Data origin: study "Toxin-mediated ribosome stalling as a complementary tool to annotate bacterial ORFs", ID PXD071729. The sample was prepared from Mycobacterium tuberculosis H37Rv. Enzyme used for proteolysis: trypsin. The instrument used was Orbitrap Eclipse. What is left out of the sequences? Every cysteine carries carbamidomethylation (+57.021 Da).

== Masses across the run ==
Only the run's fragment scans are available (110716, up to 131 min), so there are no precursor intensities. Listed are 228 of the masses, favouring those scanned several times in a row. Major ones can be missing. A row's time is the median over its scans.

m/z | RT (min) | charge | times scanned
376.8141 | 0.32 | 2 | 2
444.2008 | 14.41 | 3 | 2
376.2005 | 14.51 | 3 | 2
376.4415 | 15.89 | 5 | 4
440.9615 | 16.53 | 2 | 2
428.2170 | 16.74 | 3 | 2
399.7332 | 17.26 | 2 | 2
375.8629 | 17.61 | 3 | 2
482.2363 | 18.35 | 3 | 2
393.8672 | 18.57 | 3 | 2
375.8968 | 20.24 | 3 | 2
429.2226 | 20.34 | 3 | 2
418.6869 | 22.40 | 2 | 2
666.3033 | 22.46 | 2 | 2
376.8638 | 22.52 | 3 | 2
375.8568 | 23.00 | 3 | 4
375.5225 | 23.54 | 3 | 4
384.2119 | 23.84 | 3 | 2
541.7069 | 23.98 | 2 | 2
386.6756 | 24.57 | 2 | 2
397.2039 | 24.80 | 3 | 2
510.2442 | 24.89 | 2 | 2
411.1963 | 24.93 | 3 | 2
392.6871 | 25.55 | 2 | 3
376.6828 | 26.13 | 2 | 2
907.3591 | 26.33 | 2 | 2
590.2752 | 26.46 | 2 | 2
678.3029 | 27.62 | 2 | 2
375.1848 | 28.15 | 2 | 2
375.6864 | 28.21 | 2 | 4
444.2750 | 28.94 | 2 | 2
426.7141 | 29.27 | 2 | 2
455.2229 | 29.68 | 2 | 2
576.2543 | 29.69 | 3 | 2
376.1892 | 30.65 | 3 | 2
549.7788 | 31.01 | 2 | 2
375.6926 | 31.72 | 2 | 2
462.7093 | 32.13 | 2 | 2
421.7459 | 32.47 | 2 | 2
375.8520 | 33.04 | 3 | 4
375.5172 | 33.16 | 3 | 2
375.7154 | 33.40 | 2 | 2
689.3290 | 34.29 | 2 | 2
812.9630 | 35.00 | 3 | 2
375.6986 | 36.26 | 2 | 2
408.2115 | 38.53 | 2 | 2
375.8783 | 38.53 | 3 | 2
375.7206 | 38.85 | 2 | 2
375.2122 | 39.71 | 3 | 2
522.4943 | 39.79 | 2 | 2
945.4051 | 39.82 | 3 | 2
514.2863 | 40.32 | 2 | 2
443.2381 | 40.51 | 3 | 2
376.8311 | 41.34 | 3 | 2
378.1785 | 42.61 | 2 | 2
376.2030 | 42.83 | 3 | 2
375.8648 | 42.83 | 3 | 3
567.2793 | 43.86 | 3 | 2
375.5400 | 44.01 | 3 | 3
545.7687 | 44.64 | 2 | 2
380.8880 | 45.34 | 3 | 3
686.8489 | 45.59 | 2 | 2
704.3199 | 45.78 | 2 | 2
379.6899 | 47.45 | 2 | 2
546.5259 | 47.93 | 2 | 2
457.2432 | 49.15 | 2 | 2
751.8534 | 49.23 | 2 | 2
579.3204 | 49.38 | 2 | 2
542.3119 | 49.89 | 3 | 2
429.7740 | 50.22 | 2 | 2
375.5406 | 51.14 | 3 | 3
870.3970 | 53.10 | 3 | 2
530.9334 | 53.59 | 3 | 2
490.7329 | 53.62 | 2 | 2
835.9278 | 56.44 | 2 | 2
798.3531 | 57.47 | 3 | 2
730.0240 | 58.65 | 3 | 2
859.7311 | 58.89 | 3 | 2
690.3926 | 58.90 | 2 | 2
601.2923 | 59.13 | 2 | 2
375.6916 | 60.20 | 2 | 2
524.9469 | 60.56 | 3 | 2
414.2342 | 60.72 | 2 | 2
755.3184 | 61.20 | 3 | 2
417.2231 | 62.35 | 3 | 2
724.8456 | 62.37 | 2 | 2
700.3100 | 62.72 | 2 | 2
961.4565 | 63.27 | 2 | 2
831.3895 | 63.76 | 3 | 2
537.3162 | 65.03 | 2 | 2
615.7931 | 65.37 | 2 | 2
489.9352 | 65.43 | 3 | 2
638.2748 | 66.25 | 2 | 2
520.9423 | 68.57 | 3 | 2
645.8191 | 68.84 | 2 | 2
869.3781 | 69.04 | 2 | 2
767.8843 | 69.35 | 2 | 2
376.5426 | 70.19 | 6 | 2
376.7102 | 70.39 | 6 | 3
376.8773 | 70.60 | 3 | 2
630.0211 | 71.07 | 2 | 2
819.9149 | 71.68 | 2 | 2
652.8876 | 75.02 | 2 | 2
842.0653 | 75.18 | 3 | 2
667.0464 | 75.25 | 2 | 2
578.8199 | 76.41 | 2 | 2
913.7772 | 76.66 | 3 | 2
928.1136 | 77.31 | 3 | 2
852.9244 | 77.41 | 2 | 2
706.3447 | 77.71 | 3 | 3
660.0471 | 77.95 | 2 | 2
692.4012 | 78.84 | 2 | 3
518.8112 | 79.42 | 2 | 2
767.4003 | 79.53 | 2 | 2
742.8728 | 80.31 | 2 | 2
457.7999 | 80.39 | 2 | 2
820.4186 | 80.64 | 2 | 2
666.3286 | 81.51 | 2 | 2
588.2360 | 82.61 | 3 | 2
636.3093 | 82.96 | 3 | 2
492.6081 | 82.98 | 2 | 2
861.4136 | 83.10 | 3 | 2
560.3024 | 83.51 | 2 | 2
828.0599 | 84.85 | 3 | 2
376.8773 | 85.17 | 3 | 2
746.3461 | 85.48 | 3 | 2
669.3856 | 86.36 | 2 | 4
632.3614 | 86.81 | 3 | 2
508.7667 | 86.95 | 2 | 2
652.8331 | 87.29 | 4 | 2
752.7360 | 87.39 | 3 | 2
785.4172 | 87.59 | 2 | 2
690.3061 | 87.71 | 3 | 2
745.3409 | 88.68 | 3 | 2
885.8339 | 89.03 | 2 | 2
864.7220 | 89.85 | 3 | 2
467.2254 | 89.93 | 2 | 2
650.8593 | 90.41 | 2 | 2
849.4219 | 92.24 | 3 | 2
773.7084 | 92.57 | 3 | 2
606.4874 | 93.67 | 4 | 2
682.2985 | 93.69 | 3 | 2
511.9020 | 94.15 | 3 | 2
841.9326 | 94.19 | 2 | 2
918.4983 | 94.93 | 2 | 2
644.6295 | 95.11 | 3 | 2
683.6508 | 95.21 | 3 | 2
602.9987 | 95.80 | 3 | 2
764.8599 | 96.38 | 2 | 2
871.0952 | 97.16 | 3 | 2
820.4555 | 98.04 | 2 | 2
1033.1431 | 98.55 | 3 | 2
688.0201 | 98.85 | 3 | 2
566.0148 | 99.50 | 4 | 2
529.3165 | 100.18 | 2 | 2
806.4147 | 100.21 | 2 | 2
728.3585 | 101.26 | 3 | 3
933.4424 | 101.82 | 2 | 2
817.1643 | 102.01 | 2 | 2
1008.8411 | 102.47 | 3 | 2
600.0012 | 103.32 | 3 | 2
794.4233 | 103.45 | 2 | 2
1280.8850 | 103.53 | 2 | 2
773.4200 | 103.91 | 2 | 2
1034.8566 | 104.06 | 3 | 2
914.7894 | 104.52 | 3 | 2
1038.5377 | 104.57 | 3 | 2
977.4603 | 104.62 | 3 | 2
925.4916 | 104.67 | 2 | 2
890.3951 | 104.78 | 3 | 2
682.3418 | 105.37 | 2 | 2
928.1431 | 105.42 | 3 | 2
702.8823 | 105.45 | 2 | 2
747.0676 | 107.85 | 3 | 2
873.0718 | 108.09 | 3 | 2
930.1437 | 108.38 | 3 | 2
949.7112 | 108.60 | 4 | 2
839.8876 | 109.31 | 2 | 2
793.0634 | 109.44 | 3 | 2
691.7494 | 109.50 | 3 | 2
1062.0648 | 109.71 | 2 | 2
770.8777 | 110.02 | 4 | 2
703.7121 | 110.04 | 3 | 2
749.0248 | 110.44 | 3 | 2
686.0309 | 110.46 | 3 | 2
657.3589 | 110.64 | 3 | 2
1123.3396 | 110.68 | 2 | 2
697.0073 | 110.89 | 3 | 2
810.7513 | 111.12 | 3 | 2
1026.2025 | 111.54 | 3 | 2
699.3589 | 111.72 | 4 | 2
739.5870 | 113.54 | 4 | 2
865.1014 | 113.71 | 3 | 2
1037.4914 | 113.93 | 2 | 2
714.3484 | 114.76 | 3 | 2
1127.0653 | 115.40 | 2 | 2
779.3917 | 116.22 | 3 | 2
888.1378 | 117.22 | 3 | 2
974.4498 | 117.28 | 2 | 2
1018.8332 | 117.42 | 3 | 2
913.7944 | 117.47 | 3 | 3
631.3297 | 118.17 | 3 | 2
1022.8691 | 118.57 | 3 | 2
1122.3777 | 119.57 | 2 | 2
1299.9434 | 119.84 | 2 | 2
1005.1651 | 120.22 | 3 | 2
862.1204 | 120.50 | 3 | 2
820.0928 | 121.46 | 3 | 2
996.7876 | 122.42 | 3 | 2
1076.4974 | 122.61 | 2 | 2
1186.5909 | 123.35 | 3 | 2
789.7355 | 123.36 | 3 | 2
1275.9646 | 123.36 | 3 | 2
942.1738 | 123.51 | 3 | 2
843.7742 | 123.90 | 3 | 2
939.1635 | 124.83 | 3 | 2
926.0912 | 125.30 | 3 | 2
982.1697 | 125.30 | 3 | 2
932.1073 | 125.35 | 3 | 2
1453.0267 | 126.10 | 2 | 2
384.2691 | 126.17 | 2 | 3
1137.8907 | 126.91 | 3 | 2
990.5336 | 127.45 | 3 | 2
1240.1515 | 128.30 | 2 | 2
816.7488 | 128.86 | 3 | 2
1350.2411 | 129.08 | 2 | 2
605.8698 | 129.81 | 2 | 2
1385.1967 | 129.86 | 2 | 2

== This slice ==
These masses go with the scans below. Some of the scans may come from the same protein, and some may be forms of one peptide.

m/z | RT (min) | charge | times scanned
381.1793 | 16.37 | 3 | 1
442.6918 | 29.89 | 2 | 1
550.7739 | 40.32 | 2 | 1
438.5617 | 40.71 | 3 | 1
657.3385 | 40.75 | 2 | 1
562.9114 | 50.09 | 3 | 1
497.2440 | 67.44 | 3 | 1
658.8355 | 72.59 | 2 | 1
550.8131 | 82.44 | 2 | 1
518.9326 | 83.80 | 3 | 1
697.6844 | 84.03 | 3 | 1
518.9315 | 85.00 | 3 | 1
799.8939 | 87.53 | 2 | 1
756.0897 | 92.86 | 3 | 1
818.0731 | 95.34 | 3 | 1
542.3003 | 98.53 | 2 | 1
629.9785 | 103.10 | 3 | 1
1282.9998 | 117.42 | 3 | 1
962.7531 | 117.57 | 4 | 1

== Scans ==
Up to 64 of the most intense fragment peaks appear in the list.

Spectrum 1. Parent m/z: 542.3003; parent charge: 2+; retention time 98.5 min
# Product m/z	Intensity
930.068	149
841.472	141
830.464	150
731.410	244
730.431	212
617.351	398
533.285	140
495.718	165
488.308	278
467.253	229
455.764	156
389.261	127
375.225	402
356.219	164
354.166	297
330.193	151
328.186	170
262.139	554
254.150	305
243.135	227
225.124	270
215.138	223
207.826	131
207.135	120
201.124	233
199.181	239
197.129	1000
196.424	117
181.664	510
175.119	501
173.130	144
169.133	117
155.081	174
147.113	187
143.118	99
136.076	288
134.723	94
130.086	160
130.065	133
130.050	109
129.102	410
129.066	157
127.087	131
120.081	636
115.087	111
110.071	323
Suggested sequence: [-17.0265]-QIELEIIDK (prob. 99%)
Source protein: Glutamate synthase [NADPH] small chain (gltD, P9WN19)
Fragment annotation: 197.129: a2; 262.139: y2; 129.102: y1-H2O; 375.225: y3; 617.351: y5; 354.166: b3; 488.308: y4; 225.124: b2; 467.253: b4; 730.431: y6; 147.113: y1; 356.219: int(IEL); 130.086: y1-NH3; 841.472: y7-H2O

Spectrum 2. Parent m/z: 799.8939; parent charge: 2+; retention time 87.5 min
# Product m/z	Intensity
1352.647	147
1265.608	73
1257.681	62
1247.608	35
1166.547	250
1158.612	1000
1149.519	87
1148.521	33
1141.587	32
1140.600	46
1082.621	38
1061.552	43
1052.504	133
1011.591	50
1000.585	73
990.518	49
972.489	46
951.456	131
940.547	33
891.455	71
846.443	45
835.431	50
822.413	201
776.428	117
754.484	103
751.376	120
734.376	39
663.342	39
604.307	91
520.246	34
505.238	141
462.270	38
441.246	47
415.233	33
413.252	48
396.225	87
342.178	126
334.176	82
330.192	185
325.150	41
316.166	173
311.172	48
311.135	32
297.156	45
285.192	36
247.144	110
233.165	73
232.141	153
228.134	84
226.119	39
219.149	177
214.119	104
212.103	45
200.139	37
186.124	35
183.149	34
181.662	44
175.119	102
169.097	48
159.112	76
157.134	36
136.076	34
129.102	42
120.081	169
Suggested sequence: VFSVNTEAFVGTDGR (prob. 99%)
Source protein: Glutamate synthase [NADPH] small chain (gltD, P9WN19)
Fragment annotation: 1166.547: y11; 822.413: y8; 219.149: a2; 316.166: b3-H2O; 120.081: Imm-F; 232.141: y2; 1352.647: y13; 505.238: y5; 1052.504: y10; 951.456: y9; 751.376: y7; 247.144: b2; 214.119: int(VN); 175.119: y1; 604.307: y6; 1149.519: y11-NH3; 334.176: b3; 1265.608: y12; 186.124: int(VN-CO); 1247.608: y12-H2O; 415.233: b4-H2O
Probable second peptide in the scan: FIEQAAADPNVLAIK, charge 2, m/z 800.44; its peaks: 754.484: y7; 940.547: y9; 1011.591: y10; 1082.621: y11

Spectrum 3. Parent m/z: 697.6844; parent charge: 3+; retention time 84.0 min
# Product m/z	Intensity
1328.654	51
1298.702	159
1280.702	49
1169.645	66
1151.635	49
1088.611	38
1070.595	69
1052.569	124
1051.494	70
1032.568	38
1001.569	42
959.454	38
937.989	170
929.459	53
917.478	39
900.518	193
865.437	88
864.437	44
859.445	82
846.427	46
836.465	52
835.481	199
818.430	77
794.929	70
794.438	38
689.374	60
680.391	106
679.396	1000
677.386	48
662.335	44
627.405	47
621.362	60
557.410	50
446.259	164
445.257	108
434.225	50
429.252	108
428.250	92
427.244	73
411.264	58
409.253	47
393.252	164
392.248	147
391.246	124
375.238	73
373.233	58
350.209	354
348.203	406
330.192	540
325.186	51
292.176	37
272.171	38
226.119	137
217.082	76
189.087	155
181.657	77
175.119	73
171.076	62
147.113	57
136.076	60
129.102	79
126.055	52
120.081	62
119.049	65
Suggested sequence: SEGTEFRPGVNVGVDISAEK (prob. 90%)
Source protein: Glutamate synthase [NADPH] small chain (gltD, P9WN19)
Fragment annotation: 937.989: y18²⁺; 189.087: a2; 129.102: y1-H2O; 818.430: y8; 217.082: b2; 120.081: Imm-F; 147.113: y1; 929.459: y18-NH3²⁺; 434.225: y4; 662.335: y6; 917.478: y9; 794.438: y15²⁺

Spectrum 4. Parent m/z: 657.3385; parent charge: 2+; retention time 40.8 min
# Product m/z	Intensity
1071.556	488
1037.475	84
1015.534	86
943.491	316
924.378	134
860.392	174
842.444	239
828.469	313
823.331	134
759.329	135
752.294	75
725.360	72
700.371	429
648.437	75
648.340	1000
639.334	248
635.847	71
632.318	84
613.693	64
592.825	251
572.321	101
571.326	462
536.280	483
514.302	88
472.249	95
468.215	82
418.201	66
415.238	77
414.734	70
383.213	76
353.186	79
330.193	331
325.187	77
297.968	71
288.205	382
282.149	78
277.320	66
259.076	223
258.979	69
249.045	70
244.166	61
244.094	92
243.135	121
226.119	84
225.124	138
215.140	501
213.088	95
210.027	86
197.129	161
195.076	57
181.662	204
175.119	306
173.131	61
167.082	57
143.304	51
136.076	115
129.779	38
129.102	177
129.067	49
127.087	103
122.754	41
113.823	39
Suggested sequence: EIGADKEGPELR (prob. 99%)
Source protein: Succinate dehydrogenase flavoprotein subunit (sdhA, O53370)
Fragment annotation: 648.340: precursor-H2O²⁺; 215.140: a2; 1071.556: y10; 536.280: y10²⁺; 571.326: y5; 700.371: y6; 288.205: y2; 943.491: y8; 828.469: y7; 175.119: y1; 592.825: y11²⁺; 225.124: b2-H2O; 243.135: b2; 472.249: y8²⁺; 244.094: int(GAD); 514.302: y4; 468.215: b5-H2O; 353.186: b4-H2O; 282.149: b3-H2O; 725.360: b7-H2O; 414.734: y7²⁺; 129.067: int(GA)

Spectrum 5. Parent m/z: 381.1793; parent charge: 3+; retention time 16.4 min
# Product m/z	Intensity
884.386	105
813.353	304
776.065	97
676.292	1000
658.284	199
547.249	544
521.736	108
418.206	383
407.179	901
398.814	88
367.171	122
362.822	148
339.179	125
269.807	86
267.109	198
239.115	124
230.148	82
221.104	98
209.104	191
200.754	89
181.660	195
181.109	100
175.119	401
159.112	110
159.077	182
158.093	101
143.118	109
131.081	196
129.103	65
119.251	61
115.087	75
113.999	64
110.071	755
Suggested sequence: VSAAHEEGGER (prob. 99%)
Source protein: Glutamate synthase [NADPH] small chain (gltD, P9WN19)
Fragment annotation: 676.292: y6; 407.179: y7²⁺; 110.071: Imm-H; 547.249: y5; 175.119: y1; 418.206: y4; 813.353: y7; 658.284: y6-H2O; 267.109: int(HE); 131.081: int(SA-CO); 209.104: int(AH); 159.077: int(SA); 239.115: int(HE-CO); 367.171: int(SAAH); 159.112: a2; 521.736: y10²⁺; 884.386: y8; 158.093: y1-NH3; 181.109: int(AH-CO); 230.148: a3

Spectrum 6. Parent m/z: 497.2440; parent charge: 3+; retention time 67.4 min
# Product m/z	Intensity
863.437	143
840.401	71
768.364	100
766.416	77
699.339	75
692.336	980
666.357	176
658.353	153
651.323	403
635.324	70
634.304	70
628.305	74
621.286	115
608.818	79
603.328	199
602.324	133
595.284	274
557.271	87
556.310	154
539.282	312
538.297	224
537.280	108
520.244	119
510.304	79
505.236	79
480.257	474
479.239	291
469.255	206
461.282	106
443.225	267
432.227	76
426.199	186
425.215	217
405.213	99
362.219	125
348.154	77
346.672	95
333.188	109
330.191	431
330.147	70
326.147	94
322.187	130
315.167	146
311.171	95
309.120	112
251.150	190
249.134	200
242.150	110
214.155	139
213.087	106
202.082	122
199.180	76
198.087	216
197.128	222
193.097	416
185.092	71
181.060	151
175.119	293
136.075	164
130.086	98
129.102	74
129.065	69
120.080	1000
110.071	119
Suggested sequence: LHATNNFPDFTGR (prob. 99%)
Source protein: Glutamate synthase [NADPH] small chain (gltD, P9WN19)
Fragment annotation: 120.080: Imm-F; 692.336: y6; 480.257: y4; 651.323: b6; 175.119: y1; 595.284: y5; 251.150: b2; 322.187: b3; 110.071: Imm-H; 621.286: b11-NH3²⁺; 333.188: y3; 537.280: b5; 346.672: y6²⁺

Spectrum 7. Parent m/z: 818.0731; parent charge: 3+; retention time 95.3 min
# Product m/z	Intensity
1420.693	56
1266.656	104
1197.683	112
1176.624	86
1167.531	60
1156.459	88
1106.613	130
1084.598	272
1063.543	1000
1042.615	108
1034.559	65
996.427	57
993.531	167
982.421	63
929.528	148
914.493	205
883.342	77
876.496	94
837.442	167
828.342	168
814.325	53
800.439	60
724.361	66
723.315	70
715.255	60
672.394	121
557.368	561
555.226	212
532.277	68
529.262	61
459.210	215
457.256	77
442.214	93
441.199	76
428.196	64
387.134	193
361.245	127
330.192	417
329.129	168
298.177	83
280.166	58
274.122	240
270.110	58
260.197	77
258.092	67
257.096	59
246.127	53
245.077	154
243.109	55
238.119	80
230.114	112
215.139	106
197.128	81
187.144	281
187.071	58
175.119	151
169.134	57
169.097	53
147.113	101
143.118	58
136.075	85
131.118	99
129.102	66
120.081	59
Suggested sequence: LCPAPCEPACVLGINQDPVTIK (prob. 99%)
Source protein: Glutamate synthase [NADPH] small chain (gltD, P9WN19)
Fragment annotation: 557.368: y5; 1084.598: y10; 274.122: b2; 555.226: int(PAPCE); 914.493: y8; 387.134: int(PCE); 329.129: int(CPA); 828.342: b7; 361.245: y3; 672.394: y6; 1197.683: y11; 147.113: y1; 442.214: b4; 1156.459: b10; 298.177: int(PVT); 260.197: y2; 129.102: y1-H2O; 428.196: int(PACV); 715.255: int(PCEPAC); 280.166: int(PVT-H2O); 996.427: b9; 246.127: a2
Probable second peptide in the scan: TIDEIPELYESAVR, charge 2, m/z 817.92; its peaks: 175.119: y1; 215.139: b2; 459.210: b4; 724.361: y6; 837.442: y7; 1063.543: y9; 1176.624: y10; 1420.693: y12

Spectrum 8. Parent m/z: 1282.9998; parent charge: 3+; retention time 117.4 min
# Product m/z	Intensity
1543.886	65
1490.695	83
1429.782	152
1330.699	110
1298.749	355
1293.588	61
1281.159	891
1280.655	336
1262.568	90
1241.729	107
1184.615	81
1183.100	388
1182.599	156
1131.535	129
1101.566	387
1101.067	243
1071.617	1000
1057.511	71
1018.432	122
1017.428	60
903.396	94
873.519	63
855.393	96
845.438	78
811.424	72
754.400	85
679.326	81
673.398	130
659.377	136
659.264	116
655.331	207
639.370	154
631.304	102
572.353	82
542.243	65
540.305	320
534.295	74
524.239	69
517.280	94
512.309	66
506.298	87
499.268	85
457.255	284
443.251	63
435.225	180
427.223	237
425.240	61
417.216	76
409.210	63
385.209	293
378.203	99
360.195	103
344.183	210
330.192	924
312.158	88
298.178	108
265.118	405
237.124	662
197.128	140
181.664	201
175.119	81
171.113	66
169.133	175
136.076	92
Suggested sequence: TYLGVDPVTELVPVYPTCHYLMGGIPTTVTGQVLR (prob. 90%)
Source protein: Succinate dehydrogenase flavoprotein subunit (sdhA, O53370)
Fragment annotation: 1071.617: y10; 1281.159: y23²⁺ M+1; 237.124: a2; 265.118: b2; 1183.100: y21²⁺ M+1; 1101.566: y20²⁺ M+1; 1298.749: y13; 1280.655: y23²⁺; 540.305: int(PVTEL); 385.209: int(LGVD); 1101.067: y20²⁺; 427.223: int(PVTE); 344.183: int(TEL); 435.225: b4; 1182.599: y21²⁺; 639.370: int(PVTELV); 1429.782: y14; 673.398: y6; 659.264: int(PTCHY); 298.178: int(PVT); 1241.729: y12; 360.195: b3-H2O; 631.304: b6-H2O; 378.203: b3; 136.076: Imm-Y; 312.158: int(VDP); 506.298: a5; 572.353: y5; 175.119: y1; 845.438: b8; 417.216: b4-H2O; 534.295: b5; 1057.511: b10-H2O; 443.251: int(VTEL); 873.519: y8

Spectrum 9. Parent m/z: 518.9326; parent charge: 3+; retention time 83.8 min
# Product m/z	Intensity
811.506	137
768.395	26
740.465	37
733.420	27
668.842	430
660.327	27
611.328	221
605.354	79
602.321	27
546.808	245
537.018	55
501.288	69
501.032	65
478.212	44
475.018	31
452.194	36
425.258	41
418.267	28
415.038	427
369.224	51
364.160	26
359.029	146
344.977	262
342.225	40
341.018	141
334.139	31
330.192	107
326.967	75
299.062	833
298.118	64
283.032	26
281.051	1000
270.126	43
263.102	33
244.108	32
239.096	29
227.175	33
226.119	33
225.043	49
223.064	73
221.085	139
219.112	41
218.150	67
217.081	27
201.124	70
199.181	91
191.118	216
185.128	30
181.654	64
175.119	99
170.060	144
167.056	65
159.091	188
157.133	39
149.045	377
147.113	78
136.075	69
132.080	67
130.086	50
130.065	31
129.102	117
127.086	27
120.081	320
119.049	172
Suggested sequence: AFDEGWVQPRPPR (prob. 99%)
Source protein: Glutamate synthase [NADPH] small chain (gltD, P9WN19)
Fragment annotation: 668.842: y11²⁺; 120.081: Imm-F; 546.808: y9²⁺; 611.328: y10²⁺; 191.118: a2; 159.091: Imm-W; 175.119: y1; 605.354: y5-NH3; 369.224: y3; 425.258: y7²⁺; 219.112: b2; 334.139: b3; 733.420: y6-NH3; 660.327: y11-NH3²⁺; 602.321: y10-H2O²⁺

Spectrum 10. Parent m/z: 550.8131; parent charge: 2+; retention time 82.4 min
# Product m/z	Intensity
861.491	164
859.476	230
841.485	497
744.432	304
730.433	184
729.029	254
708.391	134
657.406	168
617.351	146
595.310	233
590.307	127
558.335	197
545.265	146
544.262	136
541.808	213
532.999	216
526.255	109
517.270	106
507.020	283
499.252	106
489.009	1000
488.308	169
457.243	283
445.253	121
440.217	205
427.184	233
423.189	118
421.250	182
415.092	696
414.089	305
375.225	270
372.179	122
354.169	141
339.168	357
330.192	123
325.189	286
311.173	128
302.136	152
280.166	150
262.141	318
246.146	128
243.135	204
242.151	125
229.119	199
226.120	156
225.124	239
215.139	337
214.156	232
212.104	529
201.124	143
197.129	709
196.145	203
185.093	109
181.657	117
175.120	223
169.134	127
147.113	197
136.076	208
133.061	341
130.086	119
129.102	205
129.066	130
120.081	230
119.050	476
Against scan 1, the neutral mass is about 17.03 Da heavier. Recurring here: scan 1's y1, y2, y3, y4, y5 and y6. Shifted by that mass: that scan's b2 to 242.151.
Suggested sequence: QIELEIIDK (prob. 99%)
Source protein: Glutamate synthase [NADPH] small chain (gltD, P9WN19)
Fragment annotation: 262.141: y2; 375.225: y3; 225.124: b2-NH3; 595.310: b5-H2O; 214.156: a2; 859.476: y7; 541.808: precursor-H2O²⁺; 129.102: y1-H2O; 147.113: y1; 730.433: y6; 488.308: y4; 617.351: y5; 354.169: b3-NH3; 708.391: b6-H2O; 242.151: b2; 130.086: y1-NH3
Probable second peptide in the scan: LFPSVIAQAR, charge 2, m/z 551.33; its peaks: 175.120: y1; 445.253: y4; 558.335: y5; 657.406: y6; 744.432: y7; 841.485: y8

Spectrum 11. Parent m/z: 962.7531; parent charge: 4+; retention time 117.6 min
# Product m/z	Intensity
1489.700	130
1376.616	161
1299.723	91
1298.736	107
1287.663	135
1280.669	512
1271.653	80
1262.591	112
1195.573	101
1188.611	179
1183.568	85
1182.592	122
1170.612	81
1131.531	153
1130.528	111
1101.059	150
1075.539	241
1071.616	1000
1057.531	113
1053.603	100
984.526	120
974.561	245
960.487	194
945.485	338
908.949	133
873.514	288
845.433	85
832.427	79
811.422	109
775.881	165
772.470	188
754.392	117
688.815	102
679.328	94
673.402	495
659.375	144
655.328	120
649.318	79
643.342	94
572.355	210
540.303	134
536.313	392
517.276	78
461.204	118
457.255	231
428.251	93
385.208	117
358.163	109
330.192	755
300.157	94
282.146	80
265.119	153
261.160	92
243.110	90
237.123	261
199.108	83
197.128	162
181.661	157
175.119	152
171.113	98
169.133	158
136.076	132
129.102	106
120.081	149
Suggested sequence: TYLGVDPVTELVPVYPTCHYLMGGIPTTVTGQVLR picked at isotope +1 (prob. 90%)
Source protein: Succinate dehydrogenase flavoprotein subunit (sdhA, O53370)
Fragment annotation: 1071.616: y10; 1280.669: y23²⁺; 673.402: y6; 536.313: y10²⁺; 873.514: y8; 237.123: a2; 974.561: y9; 1075.539: b10; 572.355: y5; 772.470: y7; 1188.611: b11; 197.128: int(PV); 169.133: int(PV-CO); 265.119: b2; 175.119: y1; 1101.059: y20²⁺; 1287.663: b12; 540.303: int(PVTEL); 136.076: Imm-Y; 1182.592: y21²⁺; 385.208: int(LGVD); 1057.531: b10-H2O; 1298.736: y13; 1053.603: y10-H2O; 171.113: int(LG); 300.157: int(PTT); 428.251: y8-H2O²⁺; 845.433: b8; 199.108: int(PT); 1170.612: b11-H2O; 282.146: int(PTT-H2O); 1271.653: y23-H2O²⁺; 649.318: b6

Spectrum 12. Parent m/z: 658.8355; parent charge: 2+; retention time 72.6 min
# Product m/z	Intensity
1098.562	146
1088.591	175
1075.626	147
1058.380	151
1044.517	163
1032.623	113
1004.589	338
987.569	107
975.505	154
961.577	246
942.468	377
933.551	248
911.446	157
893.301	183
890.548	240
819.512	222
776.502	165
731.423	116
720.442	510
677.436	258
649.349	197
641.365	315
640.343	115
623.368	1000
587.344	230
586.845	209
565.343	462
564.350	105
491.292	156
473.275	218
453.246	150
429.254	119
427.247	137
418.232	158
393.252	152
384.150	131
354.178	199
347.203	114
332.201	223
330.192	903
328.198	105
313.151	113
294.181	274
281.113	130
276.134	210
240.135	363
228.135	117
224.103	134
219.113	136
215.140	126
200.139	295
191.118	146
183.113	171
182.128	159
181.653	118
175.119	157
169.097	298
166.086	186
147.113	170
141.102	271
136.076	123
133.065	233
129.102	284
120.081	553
Suggested sequence: FAGVTGQYFAGAK (prob. 90%)
Source protein: Probable dehydrogenase/reductase (Rv0303, O07230)
Fragment annotation: 120.081: Imm-F; 942.468: y9; 200.139: y2-H2O; 129.102: y1-H2O; 276.134: b3; 147.113: y1; 191.118: a2; 1098.562: y11; 219.113: b2; 136.076: Imm-Y; 328.198: y4-H2O

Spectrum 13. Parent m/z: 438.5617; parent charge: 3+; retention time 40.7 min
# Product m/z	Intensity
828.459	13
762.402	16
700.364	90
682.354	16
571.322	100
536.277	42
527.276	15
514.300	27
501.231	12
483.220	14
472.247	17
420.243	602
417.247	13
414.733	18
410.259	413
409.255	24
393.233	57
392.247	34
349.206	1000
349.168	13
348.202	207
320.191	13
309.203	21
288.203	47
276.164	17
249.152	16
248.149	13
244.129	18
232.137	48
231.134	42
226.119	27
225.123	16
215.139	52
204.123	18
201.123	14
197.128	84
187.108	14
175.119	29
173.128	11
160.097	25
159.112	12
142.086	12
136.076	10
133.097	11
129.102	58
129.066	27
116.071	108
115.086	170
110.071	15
Same neutral mass as scan 4, in a different charge state and at about the same time. Shared peaks include that scan's y2, y4, y5, y6, y7, y7²⁺, y8²⁺ and y10²⁺.
Suggested sequence: EIGADKEGPELR (prob. 90%)
Source protein: Succinate dehydrogenase flavoprotein subunit (sdhA, O53370)
Fragment annotation: 571.322: y5; 700.364: y6; 215.139: a2; 288.203: y2; 536.277: y10²⁺; 175.119: y1; 514.300: y4; 414.733: y7²⁺; 472.247: y8²⁺; 682.354: y6-H2O; 225.123: b2-H2O; 527.276: y10-H2O²⁺; 828.459: y7; 417.247: y3

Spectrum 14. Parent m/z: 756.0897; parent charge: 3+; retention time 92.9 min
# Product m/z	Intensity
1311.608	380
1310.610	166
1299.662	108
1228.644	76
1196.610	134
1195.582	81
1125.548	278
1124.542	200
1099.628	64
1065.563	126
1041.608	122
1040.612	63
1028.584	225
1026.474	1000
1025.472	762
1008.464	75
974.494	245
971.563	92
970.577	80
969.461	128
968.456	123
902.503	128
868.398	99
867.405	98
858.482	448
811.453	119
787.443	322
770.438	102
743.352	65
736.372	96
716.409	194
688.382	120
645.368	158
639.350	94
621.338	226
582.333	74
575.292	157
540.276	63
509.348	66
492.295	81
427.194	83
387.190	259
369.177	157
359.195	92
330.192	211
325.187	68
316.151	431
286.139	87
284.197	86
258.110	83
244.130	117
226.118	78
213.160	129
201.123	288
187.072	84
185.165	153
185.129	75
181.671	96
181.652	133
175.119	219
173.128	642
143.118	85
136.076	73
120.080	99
Suggested sequence: LTGQTVAVVGSGPAGLAAAQQLTR (prob. 90%)
Source protein: Glutamate synthase [NADPH] small chain (gltD, P9WN19)
Fragment annotation: 858.482: y8; 787.443: y7; 1028.584: y10; 175.119: y1; 716.409: y6; 645.368: y5; 770.438: b8; 971.563: y9; 1099.628: y11

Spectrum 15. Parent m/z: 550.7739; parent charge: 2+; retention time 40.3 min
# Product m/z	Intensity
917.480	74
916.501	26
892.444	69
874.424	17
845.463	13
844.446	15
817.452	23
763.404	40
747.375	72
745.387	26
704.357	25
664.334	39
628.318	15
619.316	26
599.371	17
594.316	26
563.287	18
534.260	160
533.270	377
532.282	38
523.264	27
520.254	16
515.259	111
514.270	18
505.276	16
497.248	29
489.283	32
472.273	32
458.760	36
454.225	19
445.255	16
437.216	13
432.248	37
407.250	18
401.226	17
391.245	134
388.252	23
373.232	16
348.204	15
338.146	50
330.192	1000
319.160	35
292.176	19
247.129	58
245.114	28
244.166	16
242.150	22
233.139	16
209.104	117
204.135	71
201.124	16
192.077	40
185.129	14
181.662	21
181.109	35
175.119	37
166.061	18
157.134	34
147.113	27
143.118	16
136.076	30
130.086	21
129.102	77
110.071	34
Suggested sequence: AHEVTMLDGK (prob. 99%)
Source protein: Glutamate synthase [NADPH] small chain (gltD, P9WN19)
Fragment annotation: 209.104: b2; 515.259: y9²⁺; 129.102: y1-H2O; 204.135: y2; 892.444: y8; 338.146: b3; 763.404: y7; 664.334: y6; 432.248: y4; 181.109: a2; 319.160: y3; 110.071: Imm-H; 147.113: y1; 745.387: y7-H2O; 130.086: y1-NH3; 563.287: y5; 520.254: b5-H2O; 437.216: b4

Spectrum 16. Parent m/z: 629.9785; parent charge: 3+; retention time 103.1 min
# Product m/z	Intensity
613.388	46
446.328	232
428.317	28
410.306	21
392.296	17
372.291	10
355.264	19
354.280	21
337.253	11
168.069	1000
Suggested sequence: unidentified

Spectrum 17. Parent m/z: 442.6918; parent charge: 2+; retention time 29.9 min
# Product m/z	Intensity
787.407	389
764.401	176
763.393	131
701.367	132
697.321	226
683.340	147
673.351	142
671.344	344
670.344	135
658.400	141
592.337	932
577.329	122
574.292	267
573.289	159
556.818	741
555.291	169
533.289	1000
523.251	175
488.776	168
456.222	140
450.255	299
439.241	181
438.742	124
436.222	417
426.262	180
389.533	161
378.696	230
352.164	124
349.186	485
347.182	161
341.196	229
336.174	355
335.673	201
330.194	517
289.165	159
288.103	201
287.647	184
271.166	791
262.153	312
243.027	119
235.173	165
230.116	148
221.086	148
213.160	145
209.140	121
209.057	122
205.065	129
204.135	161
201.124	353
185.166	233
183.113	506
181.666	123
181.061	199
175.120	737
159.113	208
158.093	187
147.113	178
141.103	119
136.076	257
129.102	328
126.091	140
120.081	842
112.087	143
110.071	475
Suggested sequence: M[+15.9949]GM[+15.9949]PFNR (prob. 99%)
Source protein: Succinate dehydrogenase flavoprotein subunit (sdhA, O53370)
Fragment annotation: 533.289: y4; 120.081: Imm-F; 175.120: y1; 436.222: y3; 288.103: b3-CH4SO; 158.093: y1-NH3; 289.165: y2; 112.087: Imm-R-NH3; 205.065: b2

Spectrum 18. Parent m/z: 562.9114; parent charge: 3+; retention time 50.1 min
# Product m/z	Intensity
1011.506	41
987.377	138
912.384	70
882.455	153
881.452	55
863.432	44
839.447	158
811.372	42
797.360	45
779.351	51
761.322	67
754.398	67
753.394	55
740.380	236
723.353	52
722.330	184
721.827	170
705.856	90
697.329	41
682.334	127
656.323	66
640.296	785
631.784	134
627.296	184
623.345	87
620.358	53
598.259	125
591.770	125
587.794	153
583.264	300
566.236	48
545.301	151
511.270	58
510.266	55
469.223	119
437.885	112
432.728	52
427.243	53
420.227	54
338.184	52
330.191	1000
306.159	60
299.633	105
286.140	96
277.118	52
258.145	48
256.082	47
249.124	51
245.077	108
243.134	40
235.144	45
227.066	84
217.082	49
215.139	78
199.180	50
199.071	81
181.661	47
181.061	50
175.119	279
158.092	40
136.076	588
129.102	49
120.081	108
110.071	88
Suggested sequence: EDYPNRDDVNYMR (prob. 99%)
Source protein: Succinate dehydrogenase flavoprotein subunit (sdhA, O53370)
Fragment annotation: 640.296: y10²⁺; 136.076: Imm-Y; 583.264: y4; 175.119: y1; 722.330: y11²⁺ M+1; 721.827: y11²⁺; 987.377: b8-H2O; 631.784: y10-NH3²⁺; 682.334: y5; 591.770: y9²⁺; 598.259: int(PNRDD); 469.223: y3; 245.077: b2; 227.066: b2-H2O; 912.384: y7; 306.159: y2; 217.082: a2; 566.236: y4-NH3; 797.360: y6; 697.329: int(PNRDDV); 158.092: y1-NH3

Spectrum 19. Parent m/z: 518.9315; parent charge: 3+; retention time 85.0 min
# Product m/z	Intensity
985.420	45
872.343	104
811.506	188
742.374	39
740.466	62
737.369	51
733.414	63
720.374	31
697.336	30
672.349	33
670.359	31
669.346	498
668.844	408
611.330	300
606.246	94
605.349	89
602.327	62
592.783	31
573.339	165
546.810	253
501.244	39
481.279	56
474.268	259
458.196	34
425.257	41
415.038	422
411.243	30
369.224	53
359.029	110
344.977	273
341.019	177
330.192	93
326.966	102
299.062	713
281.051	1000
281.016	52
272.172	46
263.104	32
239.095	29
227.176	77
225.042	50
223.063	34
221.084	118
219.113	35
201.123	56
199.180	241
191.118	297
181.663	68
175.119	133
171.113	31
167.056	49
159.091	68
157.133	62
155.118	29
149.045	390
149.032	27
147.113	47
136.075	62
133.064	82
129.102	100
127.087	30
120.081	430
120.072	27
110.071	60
Same precursor as scan 9. Recurring here: scan 9's b2, y1, y3, y7²⁺, y9²⁺, y10²⁺ and y11²⁺.
Suggested sequence: AFDEGWVQPRPPR (prob. 99%)
Source protein: Glutamate synthase [NADPH] small chain (gltD, P9WN19)
Fragment annotation: 669.346: y11²⁺ M+1; 120.081: Imm-F; 668.844: y11²⁺; 611.330: y10²⁺; 191.118: a2; 546.810: y9²⁺; 175.119: y1; 605.349: y5-NH3; 159.091: Imm-W; 733.414: y6-NH3; 602.327: y10-H2O²⁺; 369.224: y3; 272.172: y2; 425.257: y7²⁺; 742.374: y12²⁺; 219.113: b2
Probable second peptide in the scan: EHPTYEDIVGLER, charge 3, m/z 519.92; its peaks: 474.268: y4; 573.339: y5; 872.343: b7; 985.420: b8

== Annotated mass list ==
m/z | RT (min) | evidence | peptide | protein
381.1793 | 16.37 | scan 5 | VSAAHEEGGER | gltD
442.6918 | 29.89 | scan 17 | M[+15.9949]GM[+15.9949]PFNR | sdhA
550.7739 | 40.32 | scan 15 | AHEVTMLDGK | gltD
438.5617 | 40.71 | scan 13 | EIGADKEGPELR | sdhA
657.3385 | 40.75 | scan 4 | EIGADKEGPELR | sdhA
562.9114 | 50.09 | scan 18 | EDYPNRDDVNYMR | sdhA
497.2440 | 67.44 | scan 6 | LHATNNFPDFTGR | gltD
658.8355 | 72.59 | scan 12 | FAGVTGQYFAGAK | Probable dehydrogenase/reductase (O07230)
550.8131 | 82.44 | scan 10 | QIELEIIDK | gltD
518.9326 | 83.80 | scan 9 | AFDEGWVQPRPPR | gltD
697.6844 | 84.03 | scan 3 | SEGTEFRPGVNVGVDISAEK | gltD
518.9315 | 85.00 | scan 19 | AFDEGWVQPRPPR | gltD
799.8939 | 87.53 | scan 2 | VFSVNTEAFVGTDGR | gltD
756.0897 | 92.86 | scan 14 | LTGQTVAVVGSGPAGLAAAQQLTR | gltD
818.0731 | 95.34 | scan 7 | LCPAPCEPACVLGINQDPVTIK | gltD
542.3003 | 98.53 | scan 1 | [-17.0265]-QIELEIIDK | gltD
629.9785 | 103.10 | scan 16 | unlabelled | -
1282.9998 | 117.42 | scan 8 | TYLGVDPVTELVPVYPTCHYLMGGIPTTVTGQVLR | sdhA
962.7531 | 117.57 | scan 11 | TYLGVDPVTELVPVYPTCHYLMGGIPTTVTGQVLR picked at isotope +1 | sdhA

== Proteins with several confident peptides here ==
- Scans 1, 2, 3, 5, 6, 7, 9, 10, 14, 15 and 19: 9 peptides of Glutamate synthase [NADPH] small chain (gltD, P9WN19). These scans cover residues 84-140, 142-165, 206-225, 342-367 and 373-382 of its 488 residues.
- Scans 4, 8, 11, 13, 17 and 18: 4 peptides of Succinate dehydrogenase flavoprotein subunit (sdhA, O53370). These scans cover residues 100-106, 336-370, 538-550 and 557-568 of its 590 residues.